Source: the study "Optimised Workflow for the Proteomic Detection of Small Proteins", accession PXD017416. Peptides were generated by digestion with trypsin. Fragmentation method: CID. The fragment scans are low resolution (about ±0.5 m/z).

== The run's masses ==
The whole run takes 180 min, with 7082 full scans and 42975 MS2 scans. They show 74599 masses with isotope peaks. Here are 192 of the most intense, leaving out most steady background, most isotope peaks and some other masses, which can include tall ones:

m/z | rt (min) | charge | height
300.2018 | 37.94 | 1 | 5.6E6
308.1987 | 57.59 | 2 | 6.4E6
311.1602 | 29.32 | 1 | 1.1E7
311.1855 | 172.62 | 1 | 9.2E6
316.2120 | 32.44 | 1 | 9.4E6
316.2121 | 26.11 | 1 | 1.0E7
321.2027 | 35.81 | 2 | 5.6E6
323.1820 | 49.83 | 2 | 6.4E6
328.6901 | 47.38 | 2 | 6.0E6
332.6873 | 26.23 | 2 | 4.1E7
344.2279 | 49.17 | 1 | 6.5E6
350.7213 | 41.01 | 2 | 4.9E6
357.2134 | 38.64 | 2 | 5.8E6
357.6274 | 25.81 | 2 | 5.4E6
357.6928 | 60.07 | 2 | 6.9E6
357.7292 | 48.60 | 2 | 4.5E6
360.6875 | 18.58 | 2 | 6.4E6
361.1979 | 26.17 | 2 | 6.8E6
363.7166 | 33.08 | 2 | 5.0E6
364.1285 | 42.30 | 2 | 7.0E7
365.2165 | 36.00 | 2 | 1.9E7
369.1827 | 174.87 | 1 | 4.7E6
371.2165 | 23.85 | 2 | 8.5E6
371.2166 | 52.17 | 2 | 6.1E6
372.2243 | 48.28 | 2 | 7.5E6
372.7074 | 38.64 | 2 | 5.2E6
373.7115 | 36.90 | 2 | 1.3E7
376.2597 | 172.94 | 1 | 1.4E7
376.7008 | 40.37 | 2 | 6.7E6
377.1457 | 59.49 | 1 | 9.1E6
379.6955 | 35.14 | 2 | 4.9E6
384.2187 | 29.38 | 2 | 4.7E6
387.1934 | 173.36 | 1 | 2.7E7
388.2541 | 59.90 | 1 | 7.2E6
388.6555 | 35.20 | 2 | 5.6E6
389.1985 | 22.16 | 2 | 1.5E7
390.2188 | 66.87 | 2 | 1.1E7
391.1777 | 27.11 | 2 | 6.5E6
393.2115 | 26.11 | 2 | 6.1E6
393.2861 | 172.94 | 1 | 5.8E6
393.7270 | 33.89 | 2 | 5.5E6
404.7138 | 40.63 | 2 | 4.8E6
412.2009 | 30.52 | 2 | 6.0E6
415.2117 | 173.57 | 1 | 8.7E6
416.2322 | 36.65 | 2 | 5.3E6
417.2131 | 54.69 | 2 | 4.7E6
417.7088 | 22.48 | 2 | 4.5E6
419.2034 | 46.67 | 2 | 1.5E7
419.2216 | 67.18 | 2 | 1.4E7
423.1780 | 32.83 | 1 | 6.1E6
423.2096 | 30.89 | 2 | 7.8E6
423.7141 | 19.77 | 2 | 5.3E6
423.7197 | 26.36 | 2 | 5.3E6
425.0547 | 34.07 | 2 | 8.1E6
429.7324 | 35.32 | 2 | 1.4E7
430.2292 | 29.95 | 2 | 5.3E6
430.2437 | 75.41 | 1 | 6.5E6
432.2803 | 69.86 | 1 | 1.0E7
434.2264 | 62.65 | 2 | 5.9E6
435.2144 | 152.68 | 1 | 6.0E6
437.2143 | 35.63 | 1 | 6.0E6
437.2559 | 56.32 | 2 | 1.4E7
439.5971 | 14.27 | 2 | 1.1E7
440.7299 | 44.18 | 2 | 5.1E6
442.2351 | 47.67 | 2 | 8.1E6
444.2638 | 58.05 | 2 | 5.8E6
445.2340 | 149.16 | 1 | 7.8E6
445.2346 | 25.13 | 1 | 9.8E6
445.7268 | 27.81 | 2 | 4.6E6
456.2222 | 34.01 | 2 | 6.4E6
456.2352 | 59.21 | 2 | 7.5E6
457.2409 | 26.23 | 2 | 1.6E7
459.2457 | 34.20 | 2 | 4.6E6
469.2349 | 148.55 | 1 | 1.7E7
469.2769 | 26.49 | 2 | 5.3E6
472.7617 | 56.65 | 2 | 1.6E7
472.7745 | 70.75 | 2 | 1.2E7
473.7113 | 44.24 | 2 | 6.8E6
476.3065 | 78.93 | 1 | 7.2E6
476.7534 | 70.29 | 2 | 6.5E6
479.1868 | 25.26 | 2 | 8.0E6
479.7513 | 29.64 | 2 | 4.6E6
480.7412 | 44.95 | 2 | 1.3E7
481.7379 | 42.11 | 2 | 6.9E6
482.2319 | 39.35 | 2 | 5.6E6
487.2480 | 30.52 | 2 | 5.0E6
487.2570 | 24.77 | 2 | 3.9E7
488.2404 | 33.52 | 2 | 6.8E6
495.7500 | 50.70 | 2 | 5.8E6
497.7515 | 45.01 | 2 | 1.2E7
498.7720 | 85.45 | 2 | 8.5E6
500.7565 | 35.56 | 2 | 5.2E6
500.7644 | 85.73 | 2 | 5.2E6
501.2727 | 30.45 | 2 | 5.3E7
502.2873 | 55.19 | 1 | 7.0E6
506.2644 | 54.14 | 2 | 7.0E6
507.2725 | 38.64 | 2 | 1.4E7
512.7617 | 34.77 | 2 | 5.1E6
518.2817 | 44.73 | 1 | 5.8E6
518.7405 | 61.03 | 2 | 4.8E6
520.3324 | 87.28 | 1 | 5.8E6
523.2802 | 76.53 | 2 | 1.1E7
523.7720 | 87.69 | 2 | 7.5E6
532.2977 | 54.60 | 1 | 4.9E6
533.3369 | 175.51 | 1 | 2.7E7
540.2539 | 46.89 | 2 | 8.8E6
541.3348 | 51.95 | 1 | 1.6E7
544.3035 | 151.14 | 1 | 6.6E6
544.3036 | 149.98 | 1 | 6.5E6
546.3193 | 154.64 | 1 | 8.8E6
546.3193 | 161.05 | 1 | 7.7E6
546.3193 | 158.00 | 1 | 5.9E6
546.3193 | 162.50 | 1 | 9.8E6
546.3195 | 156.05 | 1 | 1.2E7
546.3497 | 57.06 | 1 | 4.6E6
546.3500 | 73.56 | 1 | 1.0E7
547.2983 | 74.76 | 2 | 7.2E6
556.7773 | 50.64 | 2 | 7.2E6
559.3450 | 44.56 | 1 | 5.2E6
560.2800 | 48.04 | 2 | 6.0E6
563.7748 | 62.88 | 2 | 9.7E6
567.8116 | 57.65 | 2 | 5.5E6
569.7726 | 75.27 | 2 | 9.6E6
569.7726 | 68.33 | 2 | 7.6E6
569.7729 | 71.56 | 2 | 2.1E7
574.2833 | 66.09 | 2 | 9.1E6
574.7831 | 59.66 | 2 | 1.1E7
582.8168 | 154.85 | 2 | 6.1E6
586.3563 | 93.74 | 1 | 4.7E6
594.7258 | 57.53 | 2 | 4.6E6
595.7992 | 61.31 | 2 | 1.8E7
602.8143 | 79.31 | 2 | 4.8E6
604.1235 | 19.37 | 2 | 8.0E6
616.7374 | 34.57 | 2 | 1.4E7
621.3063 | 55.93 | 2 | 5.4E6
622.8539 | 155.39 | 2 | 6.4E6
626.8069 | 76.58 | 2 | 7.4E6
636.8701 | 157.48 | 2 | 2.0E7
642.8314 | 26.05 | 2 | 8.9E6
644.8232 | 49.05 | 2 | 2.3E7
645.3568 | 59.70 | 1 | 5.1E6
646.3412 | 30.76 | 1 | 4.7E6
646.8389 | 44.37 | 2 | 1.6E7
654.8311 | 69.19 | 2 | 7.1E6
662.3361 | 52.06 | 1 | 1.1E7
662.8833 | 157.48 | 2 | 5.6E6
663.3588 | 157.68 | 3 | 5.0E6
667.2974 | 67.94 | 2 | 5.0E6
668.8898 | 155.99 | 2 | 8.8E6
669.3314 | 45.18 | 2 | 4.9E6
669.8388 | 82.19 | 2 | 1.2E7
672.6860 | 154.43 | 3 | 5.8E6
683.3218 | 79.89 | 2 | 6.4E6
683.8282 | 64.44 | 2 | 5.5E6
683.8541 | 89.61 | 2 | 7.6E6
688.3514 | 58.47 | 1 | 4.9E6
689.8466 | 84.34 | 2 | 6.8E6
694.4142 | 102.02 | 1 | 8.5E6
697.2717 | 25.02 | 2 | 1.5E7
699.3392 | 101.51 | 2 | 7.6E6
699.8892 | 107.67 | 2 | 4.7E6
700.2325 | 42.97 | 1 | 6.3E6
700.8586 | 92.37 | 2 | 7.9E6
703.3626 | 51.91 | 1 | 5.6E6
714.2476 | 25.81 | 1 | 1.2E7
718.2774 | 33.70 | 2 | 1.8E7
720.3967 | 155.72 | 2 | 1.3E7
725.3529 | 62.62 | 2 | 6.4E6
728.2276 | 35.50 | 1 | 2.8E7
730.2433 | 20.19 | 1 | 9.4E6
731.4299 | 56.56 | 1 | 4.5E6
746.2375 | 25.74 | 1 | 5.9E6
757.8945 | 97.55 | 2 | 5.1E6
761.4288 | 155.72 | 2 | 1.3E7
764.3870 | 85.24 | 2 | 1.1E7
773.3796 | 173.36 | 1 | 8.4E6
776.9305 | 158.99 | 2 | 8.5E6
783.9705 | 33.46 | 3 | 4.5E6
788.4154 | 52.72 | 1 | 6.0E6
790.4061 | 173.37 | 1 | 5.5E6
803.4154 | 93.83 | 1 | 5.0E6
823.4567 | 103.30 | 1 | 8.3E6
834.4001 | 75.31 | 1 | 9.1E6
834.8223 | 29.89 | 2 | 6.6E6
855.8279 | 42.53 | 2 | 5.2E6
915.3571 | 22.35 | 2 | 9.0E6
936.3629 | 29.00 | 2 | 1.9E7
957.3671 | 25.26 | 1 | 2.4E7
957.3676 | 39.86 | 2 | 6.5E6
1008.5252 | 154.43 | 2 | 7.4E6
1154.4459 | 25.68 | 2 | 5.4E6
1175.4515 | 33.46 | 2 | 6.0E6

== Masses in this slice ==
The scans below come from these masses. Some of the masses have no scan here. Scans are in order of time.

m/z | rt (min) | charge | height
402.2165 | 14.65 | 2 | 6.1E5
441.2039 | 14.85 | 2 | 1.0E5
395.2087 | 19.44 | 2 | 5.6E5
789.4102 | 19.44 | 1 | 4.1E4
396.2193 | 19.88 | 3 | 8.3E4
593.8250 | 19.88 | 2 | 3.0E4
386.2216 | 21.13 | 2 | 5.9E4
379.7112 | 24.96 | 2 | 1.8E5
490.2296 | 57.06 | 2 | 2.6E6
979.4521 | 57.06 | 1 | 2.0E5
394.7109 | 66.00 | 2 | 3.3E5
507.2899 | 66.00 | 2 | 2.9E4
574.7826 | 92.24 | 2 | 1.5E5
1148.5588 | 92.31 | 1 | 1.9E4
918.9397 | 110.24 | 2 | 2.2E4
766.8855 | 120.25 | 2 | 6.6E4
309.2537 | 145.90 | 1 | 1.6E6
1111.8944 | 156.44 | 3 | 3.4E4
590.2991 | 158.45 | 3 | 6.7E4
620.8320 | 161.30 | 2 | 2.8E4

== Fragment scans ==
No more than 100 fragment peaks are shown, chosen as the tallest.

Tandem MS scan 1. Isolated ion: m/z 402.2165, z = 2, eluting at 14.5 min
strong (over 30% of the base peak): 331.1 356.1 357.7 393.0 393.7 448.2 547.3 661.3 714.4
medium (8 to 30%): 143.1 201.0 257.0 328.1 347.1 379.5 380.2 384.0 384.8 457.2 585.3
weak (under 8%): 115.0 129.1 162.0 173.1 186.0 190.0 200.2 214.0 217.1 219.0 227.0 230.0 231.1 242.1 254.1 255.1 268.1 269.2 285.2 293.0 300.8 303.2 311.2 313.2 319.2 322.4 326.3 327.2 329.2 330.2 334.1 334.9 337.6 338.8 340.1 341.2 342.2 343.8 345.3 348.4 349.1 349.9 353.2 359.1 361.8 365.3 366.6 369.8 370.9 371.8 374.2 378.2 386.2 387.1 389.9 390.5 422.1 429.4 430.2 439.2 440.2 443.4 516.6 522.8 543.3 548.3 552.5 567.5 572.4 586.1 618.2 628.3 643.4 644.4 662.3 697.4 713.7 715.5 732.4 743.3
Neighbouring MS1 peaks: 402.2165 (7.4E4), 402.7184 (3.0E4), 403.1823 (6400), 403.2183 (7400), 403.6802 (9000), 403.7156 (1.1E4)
Labelled peaks: 219.0 = y2, 347.1 = y3, 448.2 = y4, 547.3 = y5, 661.3 = y6, 331.1 = y6++, 732.4 = y7, 366.6 = y7++, 143.1 = b2, 257.0 = b3, 356.1 = b4, 457.2 = b5, 585.3 = b6, 714.4 = b7, 201.0 = y2-H2O, 430.2 = y4-H2O, 439.2 = b5-H2O, 440.2 = b5-NH3, 697.4 = b7-NH3, 328.1 = a4, 357.7 = b7++ or y7-H2O++, 393.0 = precursor-H2O++, 548.3 = y5 iso1, 586.1 = b6 iso1, 662.3 = y6 iso1, 715.5 = b7 iso1
Call: AANVTKEA (confidence 0.99)

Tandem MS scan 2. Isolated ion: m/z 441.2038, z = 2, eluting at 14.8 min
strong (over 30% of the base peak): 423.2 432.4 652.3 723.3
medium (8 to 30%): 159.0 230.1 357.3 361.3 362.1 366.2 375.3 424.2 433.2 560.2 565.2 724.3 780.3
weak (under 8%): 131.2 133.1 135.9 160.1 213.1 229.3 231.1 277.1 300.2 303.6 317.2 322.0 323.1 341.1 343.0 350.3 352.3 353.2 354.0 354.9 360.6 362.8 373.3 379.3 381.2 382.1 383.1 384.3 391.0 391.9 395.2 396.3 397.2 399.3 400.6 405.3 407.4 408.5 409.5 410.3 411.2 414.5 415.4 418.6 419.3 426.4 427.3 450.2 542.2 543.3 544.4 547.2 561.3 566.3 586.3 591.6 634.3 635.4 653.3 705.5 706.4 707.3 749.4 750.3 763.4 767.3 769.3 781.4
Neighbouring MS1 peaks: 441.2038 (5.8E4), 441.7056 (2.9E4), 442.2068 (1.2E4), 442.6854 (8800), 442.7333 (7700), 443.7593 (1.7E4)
Labelled peaks: 230.1 = y2, 317.2 = y3, 560.2 = y5, 723.3 = y6, 362.1 = y6++, 780.3 = y7, 159.0 = b2, 322.0 = b3, 565.2 = b5, 652.3 = b6, 749.4 = b7, 375.3 = b7++, 213.1 = y2-NH3, 543.3 = y5-NH3, 763.4 = y7-NH3, 433.2 = b4-NH3, 634.3 = b6-H2O, 131.2 = a2, 432.4 = precursor-H2O++, 561.3 = y5 iso1, 566.3 = b5 iso1, 635.4 = b6-H2O iso1, 653.3 = b6 iso1, 724.3 = y6 iso1, 781.4 = y7 iso1
Call: TGYKDSPN (confidence 0.99)

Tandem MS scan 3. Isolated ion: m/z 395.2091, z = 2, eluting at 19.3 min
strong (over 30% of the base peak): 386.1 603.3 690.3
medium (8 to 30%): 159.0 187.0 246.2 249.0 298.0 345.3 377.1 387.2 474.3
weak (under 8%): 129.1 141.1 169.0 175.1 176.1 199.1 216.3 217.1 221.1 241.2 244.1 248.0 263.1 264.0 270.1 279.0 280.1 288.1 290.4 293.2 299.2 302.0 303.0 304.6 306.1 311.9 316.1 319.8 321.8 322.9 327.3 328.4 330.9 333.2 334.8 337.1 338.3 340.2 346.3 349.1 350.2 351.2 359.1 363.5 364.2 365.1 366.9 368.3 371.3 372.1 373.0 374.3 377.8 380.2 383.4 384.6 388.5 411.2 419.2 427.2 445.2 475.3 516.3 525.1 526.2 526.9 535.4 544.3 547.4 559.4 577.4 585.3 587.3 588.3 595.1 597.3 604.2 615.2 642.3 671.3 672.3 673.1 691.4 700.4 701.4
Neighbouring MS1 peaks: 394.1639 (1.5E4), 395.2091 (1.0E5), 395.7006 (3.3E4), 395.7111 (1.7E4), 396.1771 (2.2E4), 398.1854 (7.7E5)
Labelled peaks: 175.1 = y1, 246.2 = y2, 345.3 = y3, 474.3 = y4, 603.3 = y5, 690.3 = y6, 187.0 = b2, 316.1 = b3, 445.2 = b4, 544.3 = b5, 615.2 = b6, 672.3 = y6-H2O, 169.0 = b2-H2O, 298.0 = b3-H2O, 526.2 = b5-H2O, 159.0 = a2, 386.1 = precursor-H2O++, 475.3 = y4 iso1, 604.2 = y5 iso1, 691.4 = y6 iso1
Call: VSEEVAR (confidence 0.99)

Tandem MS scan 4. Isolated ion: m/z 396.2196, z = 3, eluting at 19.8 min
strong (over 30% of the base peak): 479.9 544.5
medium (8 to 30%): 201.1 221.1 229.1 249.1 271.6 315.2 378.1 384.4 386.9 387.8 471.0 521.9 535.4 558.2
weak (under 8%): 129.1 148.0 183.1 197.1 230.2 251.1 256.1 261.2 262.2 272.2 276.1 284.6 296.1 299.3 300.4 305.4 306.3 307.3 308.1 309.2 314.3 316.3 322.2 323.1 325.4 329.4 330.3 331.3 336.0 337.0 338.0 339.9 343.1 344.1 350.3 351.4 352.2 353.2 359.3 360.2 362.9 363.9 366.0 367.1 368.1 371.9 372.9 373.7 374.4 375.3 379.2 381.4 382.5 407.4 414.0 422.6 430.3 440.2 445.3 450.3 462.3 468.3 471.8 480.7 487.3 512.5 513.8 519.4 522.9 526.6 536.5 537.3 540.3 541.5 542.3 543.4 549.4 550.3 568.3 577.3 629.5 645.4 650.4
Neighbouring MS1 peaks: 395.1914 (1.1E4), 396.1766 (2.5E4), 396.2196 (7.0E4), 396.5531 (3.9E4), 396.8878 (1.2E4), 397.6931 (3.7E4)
Labelled peaks: 374.4 = y3, 445.3 = y4, 542.3 = y5, 271.6 = y5++, 629.5 = y6, 479.9 = y9++, 544.5 = y10++, 229.1 = b2, 343.1 = b3, 558.2 = b5, 645.4 = b6, 323.1 = b6++, 371.9 = b7++, 129.1 = y1-H2O, 471.0 = y9-H2O++, 535.4 = y10-H2O++, 540.3 = b5-H2O, 201.1 = a2, 315.2 = y6++ or a3, 375.3 = y3 iso1, 541.5 = b5-H2O iso1, 543.4 = y5 iso1
Call: VENSKSPALNK (confidence 0.99)

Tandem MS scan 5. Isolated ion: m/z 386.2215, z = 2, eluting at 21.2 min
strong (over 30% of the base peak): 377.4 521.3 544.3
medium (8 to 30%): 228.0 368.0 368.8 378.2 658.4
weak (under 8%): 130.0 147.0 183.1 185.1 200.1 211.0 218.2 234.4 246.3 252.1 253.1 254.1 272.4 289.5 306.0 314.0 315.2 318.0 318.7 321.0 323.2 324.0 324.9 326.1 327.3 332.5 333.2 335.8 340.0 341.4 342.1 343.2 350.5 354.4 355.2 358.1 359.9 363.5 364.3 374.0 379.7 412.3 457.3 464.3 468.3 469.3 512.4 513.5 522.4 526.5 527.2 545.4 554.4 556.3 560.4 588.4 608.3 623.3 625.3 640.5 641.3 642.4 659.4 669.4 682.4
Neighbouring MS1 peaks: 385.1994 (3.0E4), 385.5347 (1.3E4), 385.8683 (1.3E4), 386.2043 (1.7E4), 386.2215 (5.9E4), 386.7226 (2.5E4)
Labelled peaks: 147.0 = y1, 343.2 = y3, 544.3 = y5, 658.4 = y6, 228.0 = b2, 625.3 = b6, 641.3 = y6-NH3, 211.0 = b2-NH3, 608.3 = b6-NH3, 377.4 = precursor-H2O++, 545.4 = y5 iso1, 642.4 = y6-NH3 iso1, 659.4 = y6 iso1
Call: INSNPVK (confidence 0.99)

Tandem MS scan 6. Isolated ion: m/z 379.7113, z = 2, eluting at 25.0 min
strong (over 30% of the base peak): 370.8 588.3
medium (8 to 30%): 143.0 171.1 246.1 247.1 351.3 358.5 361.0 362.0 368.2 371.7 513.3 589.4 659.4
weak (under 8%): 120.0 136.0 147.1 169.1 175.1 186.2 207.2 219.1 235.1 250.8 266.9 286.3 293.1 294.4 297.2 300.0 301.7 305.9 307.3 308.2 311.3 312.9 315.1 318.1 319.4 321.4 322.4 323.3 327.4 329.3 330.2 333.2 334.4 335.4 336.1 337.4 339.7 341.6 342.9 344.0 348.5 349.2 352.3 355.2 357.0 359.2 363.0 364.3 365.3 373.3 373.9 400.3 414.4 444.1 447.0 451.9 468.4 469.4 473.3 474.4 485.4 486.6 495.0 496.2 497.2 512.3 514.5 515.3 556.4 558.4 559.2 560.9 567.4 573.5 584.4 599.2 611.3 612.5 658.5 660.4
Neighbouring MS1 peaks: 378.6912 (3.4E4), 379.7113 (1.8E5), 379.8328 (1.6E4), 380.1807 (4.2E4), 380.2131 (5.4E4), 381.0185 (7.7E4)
Labelled peaks: 175.1 = y1, 246.1 = y2, 359.2 = y3, 473.3 = y4, 588.3 = y5, 659.4 = y6, 171.1 = b2, 400.3 = b4, 513.3 = b5, 496.2 = b5-NH3, 567.4 = b6-NH3, 143.0 = a2, 370.8 = precursor-H2O++, 474.4 = y4 iso1, 497.2 = b5-NH3 iso1, 589.4 = y5 iso1, 660.4 = y6 iso1
Call: VADNIAR (confidence 0.99)

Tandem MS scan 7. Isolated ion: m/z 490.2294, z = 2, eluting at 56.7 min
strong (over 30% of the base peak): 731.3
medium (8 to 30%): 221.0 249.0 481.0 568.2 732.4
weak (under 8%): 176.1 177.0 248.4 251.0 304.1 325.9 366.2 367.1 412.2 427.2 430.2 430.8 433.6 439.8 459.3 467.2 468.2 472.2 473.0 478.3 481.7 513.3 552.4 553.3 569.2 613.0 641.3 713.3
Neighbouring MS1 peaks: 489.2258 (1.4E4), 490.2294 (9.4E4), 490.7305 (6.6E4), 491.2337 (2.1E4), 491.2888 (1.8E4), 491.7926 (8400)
Labelled peaks: 467.2 = y3, 568.2 = y4, 731.3 = y5, 366.2 = y5++, 249.0 = b2, 412.2 = b3, 713.3 = y5-H2O, 221.0 = a2, 481.0 = precursor-H2O++, 468.2 = y3 iso1, 569.2 = y4 iso1, 732.4 = y5 iso1
Call: TFYTYER (confidence 0.99)

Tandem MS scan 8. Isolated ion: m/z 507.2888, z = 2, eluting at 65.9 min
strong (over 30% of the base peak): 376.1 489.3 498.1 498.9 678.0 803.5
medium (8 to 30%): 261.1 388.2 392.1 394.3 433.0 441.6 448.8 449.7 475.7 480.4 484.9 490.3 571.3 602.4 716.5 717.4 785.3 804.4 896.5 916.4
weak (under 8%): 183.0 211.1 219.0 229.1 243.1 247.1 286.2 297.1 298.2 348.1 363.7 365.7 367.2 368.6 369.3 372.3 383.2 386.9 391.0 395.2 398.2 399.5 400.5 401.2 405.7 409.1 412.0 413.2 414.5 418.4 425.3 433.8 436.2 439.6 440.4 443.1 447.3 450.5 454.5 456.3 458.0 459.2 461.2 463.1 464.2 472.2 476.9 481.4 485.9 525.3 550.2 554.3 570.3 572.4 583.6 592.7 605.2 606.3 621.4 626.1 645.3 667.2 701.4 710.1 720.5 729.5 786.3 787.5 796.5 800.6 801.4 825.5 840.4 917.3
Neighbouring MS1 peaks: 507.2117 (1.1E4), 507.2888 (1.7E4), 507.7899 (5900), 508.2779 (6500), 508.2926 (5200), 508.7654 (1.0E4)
Labelled peaks: 388.2 = y3, 489.3 = y4, 602.4 = y5, 716.5 = y6, 803.5 = y7, 916.4 = y8, 211.1 = b2, 298.2 = b3, 525.3 = b5, 394.3 = b4-H2O, 498.1 = precursor-H2O++, 490.3 = y4 iso1, 717.4 = y6 iso1, 804.4 = y7 iso1, 917.3 = y8 iso1
Call: PLSNLTNVR (confidence 0.98)

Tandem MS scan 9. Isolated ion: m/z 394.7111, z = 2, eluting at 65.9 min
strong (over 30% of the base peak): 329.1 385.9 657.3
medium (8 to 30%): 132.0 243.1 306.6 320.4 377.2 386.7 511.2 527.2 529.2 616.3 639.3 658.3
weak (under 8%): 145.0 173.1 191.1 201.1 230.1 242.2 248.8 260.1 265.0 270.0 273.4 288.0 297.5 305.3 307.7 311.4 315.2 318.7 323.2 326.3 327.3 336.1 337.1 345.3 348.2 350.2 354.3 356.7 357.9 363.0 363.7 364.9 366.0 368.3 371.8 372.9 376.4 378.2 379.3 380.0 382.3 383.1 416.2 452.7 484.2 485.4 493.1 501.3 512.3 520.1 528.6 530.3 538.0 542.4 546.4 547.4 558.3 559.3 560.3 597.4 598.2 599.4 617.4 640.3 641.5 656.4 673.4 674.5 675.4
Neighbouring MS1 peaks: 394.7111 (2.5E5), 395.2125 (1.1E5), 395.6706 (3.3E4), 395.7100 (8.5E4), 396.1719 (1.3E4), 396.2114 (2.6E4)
Labelled peaks: 132.0 = y1, 501.3 = y5, 616.3 = y6, 173.1 = b2, 288.0 = b3, 416.2 = b4, 657.3 = b7, 484.2 = y5-NH3, 527.2 = b6-NH3, 639.3 = b7-H2O, 260.1 = a3, 385.9 = precursor-H2O++, 386.7 = precursor-NH3++, 485.4 = y5-NH3 iso1, 617.4 = y6 iso1, 658.3 = b7 iso1
Call: TADQAGLI (confidence 0.90)

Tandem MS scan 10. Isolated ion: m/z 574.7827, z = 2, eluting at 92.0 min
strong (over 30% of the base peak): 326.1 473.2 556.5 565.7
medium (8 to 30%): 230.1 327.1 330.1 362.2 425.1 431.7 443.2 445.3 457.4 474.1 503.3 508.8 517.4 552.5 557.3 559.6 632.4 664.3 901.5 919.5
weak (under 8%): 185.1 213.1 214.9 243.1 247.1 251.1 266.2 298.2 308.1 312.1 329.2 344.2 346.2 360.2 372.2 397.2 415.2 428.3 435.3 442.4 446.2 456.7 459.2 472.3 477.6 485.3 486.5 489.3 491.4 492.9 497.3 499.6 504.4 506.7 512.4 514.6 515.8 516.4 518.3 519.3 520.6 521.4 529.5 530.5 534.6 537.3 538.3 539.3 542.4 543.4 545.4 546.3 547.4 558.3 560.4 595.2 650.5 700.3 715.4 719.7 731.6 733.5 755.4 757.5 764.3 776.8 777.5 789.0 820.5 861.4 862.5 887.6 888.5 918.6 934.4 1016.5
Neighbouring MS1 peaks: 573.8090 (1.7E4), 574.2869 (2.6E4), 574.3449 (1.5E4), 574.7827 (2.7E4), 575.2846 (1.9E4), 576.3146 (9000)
Labelled peaks: 230.1 = y2, 517.4 = y5, 664.3 = y6, 777.5 = y7, 372.2 = b4, 485.3 = b5, 632.4 = b6, 733.5 = b7, 820.5 = b8, 919.5 = b9, 901.5 = b9-H2O, 565.7 = precursor-H2O++
Call: GQGEIFTSVPN (confidence 0.99)

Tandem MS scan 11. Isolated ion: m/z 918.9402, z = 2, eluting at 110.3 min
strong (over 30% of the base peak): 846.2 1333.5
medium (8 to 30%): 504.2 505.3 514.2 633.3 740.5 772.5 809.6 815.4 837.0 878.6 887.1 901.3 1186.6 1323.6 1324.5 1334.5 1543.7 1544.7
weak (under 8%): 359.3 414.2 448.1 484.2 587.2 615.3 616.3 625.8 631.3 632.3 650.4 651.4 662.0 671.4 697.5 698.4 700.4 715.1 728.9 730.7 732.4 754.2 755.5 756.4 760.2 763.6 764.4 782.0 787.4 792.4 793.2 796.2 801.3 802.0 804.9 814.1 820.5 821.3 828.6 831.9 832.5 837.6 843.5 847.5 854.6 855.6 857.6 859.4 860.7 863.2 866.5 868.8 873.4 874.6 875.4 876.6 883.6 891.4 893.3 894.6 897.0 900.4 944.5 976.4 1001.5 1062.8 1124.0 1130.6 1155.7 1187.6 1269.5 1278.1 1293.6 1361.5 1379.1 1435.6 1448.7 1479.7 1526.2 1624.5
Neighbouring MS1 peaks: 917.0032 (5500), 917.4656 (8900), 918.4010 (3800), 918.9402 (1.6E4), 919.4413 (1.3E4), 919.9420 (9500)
Labelled peaks: 504.2 = y4, 893.3 = y8, 1323.6 = y12, 1479.7 = y13, 740.5 = y13++, 514.2 = b6, 815.4 = b9, 944.5 = b10, 1001.5 = b11, 1186.6 = b13, 1333.5 = b14, 1543.7 = b16, 772.5 = b16++, 633.3 = y5-H2O, 809.6 = y15-H2O++, 650.4 = b8-H2O, 837.0 = b17-H2O++, 787.4 = a9, 1187.6 = b13 iso1, 1324.5 = y12 iso1, 1334.5 = b14 iso1, 1544.7 = b16 iso1
Call: SGGGVRPGFEGGQM(+15.99)PLFQ (confidence 0.99)

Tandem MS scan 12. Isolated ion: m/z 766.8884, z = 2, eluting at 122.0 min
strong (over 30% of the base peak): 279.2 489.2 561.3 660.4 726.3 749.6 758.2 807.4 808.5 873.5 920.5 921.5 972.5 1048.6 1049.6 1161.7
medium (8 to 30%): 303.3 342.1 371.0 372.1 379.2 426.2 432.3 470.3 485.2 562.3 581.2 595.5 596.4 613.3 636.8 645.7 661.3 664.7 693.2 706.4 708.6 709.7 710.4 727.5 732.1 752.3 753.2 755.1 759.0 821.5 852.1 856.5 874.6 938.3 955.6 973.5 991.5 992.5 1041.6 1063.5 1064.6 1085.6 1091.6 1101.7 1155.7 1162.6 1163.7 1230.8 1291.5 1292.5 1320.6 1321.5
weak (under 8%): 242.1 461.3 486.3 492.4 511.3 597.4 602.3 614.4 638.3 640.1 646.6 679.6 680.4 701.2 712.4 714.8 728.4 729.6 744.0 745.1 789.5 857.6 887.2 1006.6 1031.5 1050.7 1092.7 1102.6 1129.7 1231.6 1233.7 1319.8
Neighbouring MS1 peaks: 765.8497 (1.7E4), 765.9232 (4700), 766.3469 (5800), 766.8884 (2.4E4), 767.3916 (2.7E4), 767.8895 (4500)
Labelled peaks: 303.3 = y2, 432.3 = y3, 561.3 = y4, 660.4 = y5, 807.4 = y6, 920.5 = y7, 991.5 = y8, 1048.6 = y9, 1161.7 = y10, 372.1 = b3, 485.2 = b4, 613.3 = b6, 726.3 = b7, 873.5 = b8, 972.5 = b9, 1101.7 = b10, 1230.8 = b11, 789.5 = y6-H2O, 1031.5 = y9-NH3, 596.4 = b6-NH3, 856.5 = b8-NH3, 955.6 = b9-NH3, 758.2 = precursor-H2O++, 486.3 = b4 iso1, 562.3 = y4 iso1, 597.4 = b6-NH3 iso1, 614.4 = b6 iso1, 661.3 = y5 iso1, 727.5 = b7 iso1, 808.5 = y6 iso1, 857.6 = b8-NH3 iso1, 874.6 = b8 iso1, 921.5 = y7 iso1, 1049.6 = y9 iso1, 1102.6 = b10 iso1, 1162.6 = y10 iso1, 1231.6 = b11 iso1
Call: NEQLGALFVEEQR (confidence 0.99)

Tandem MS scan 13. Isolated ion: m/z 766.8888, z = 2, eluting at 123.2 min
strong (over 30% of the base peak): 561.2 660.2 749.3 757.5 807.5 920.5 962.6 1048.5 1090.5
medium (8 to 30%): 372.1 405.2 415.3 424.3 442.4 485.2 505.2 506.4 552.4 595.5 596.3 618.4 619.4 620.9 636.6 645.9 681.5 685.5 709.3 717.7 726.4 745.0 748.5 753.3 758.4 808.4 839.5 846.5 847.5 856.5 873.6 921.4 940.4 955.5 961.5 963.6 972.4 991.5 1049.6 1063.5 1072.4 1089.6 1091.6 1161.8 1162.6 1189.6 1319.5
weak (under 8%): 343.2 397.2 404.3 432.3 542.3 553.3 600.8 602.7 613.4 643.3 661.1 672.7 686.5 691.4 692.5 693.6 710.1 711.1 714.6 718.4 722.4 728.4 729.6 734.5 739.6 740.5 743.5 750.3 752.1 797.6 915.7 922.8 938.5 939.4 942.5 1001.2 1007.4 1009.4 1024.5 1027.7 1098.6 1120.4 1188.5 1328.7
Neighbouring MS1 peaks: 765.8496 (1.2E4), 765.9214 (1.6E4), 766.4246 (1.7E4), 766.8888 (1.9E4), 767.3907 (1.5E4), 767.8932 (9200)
Same precursor as scan 12. Recurring here: that scan's b9, y3, y4, y5, y6, y7, y8 and y9.
Labelled peaks: 432.3 = y3, 561.2 = y4, 660.2 = y5, 807.5 = y6, 404.3 = y6++, 920.5 = y7, 991.5 = y8, 1048.5 = y9, 372.1 = b3, 485.2 = b4, 542.3 = b5, 613.4 = b6, 726.4 = b7, 873.6 = b8, 972.4 = b9, 643.3 = y5-NH3, 709.3 = b7-NH3, 856.5 = b8-NH3, 955.5 = b9-NH3, 757.5 = precursor-H2O++, 661.1 = y5 iso1, 710.1 = b7-NH3 iso1, 808.4 = y6 iso1, 921.4 = y7 iso1, 1049.6 = y9 iso1
Call: NEQLGALFVEEQR (confidence 0.99)

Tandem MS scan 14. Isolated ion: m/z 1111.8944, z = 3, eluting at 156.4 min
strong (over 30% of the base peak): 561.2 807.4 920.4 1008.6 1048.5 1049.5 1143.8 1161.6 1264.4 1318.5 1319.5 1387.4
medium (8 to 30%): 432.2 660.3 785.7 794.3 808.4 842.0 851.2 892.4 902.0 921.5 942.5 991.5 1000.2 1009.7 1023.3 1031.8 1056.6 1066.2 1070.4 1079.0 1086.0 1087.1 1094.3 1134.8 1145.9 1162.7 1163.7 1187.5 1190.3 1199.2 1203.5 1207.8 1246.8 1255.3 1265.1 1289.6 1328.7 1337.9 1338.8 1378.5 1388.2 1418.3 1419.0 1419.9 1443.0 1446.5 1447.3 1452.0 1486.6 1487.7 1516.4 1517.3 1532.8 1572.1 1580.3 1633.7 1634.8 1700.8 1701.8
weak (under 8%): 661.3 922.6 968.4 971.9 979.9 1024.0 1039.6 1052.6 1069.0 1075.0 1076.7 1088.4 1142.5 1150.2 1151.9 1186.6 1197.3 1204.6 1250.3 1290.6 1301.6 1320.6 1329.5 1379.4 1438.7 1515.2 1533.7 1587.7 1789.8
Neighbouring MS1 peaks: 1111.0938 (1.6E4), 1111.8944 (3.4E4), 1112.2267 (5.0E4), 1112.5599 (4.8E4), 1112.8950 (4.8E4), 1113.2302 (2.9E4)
Against scan 13, the neutral mass is about 1800.90 Da heavier. Shared peaks include scan 13's y3, y4, y5, y6, y7, y8 and y9.
Labelled peaks: 432.2 = y3, 561.2 = y4, 660.3 = y5, 807.4 = y6, 920.4 = y7, 991.5 = y8, 1048.5 = y9, 1161.6 = y10, 1289.6 = y11, 1532.8 = y13, 1633.7 = y14, 1008.6 = y18++, 1066.2 = y19++, 1446.5 = y26++, 942.5 = b9, 1056.6 = b10, 1203.5 = b11, 1318.5 = b12, 1486.6 = b14, 1587.7 = b15, 794.3 = b15++, 1700.8 = b16, 851.2 = b16++, 1023.3 = b19++, 1087.1 = b20++, 1143.8 = b21++, 1207.8 = b23++, 1264.4 = b24++, 1337.9 = b25++, 1387.4 = b26++, 1452.0 = b27++, 1516.4 = b28++, 1580.3 = b29++, 1039.6 = b10-NH3, 1186.6 = b11-NH3, 1301.6 = b12-NH3, 842.0 = b16-H2O++, 892.4 = b17-H2O++, 1255.3 = b24-H2O++, 1328.7 = b25-H2O++, 661.3 = y5 iso1, 808.4 = y6 iso1, 1049.5 = y9 iso1, 1162.7 = y10 iso1, 1204.6 = b11 iso1, 1290.6 = y11 iso1, 1319.5 = b12 iso1, 1487.7 = b14 iso1, 1533.7 = y13 iso1, 1634.8 = y14 iso1, 1701.8 = b16 iso1
Call: DLTLGGKEQNFDPATITNEQLGALFVEEQR (confidence 0.99)

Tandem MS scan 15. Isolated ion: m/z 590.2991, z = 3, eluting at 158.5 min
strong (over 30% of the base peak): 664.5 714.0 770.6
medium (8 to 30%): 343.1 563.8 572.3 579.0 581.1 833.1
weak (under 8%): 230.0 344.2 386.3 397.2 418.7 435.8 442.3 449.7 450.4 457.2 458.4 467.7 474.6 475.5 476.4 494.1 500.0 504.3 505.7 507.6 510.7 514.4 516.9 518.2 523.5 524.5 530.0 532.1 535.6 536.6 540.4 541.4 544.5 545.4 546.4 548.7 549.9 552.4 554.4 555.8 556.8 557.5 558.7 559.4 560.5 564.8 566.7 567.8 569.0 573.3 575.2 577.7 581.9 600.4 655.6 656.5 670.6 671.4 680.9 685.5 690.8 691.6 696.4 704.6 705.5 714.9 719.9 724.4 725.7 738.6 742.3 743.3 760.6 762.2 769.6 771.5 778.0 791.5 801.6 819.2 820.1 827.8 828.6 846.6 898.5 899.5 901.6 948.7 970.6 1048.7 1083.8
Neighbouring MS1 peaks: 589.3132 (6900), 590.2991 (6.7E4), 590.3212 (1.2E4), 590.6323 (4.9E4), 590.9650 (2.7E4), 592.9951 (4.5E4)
Labelled peaks: 457.2 = y3, 572.3 = y4, 671.4 = y5, 742.3 = y6, 435.8 = y7++, 600.4 = y10++, 664.5 = y11++, 714.0 = y12++, 343.1 = b3, 442.3 = b4, 549.9 = b10++, 770.6 = y13++ or b7, 573.3 = y4 iso1, 743.3 = y6 iso1
Call: NDIVQSLEKAVDM(+15.99)YK (confidence 0.99)

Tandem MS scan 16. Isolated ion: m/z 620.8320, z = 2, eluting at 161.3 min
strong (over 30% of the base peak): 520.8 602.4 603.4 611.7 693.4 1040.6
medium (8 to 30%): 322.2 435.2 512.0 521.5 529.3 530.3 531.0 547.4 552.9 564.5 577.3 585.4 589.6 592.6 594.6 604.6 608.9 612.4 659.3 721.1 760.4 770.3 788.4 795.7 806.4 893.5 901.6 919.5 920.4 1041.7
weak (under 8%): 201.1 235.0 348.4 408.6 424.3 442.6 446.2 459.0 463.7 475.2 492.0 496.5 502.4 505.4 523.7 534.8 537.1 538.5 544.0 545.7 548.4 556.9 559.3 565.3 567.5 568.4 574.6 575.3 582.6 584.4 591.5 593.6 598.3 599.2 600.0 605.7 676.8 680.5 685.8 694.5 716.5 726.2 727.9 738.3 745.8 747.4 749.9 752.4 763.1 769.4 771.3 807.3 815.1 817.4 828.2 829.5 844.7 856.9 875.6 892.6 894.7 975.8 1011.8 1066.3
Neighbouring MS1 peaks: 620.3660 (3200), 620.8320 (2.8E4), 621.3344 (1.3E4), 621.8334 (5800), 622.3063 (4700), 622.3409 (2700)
Labelled peaks: 322.2 = y2, 564.5 = y4, 693.4 = y5, 893.5 = y7, 1040.6 = y8, 520.8 = y8++, 577.3 = y9++, 201.1 = b2, 919.5 = b8, 530.3 = b5-H2O, 659.3 = b6-H2O, 435.2 = b4 or y3, 788.4 = b7-H2O or y6-H2O, 806.4 = y6 or b7, 611.7 = precursor-H2O++, 565.3 = y4 iso1, 694.5 = y5 iso1, 894.7 = y7 iso1, 1041.7 = y8 iso1
Call: SIFSLEELFR (confidence 0.99)

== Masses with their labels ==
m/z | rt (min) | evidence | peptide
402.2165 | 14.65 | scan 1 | AANVTKEA
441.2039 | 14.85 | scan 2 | TGYKDSPN
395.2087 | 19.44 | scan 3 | VSEEVAR
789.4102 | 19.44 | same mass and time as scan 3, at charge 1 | VSEEVAR
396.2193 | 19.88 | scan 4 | VENSKSPALNK
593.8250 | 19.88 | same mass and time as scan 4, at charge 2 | VENSKSPALNK
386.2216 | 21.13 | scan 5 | INSNPVK
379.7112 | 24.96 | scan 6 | VADNIAR
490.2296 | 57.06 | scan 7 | TFYTYER
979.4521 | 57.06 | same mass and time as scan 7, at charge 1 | TFYTYER
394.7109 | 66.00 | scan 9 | TADQAGLI
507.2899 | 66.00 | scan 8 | PLSNLTNVR
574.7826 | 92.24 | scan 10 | GQGEIFTSVPN
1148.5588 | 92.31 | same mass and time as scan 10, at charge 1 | GQGEIFTSVPN
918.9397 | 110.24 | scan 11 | SGGGVRPGFEGGQM(+15.99)PLFQ
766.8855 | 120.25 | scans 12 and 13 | NEQLGALFVEEQR
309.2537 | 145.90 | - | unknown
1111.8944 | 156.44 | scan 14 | DLTLGGKEQNFDPATITNEQLGALFVEEQR
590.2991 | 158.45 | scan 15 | NDIVQSLEKAVDM(+15.99)YK
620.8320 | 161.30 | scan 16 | SIFSLEELFR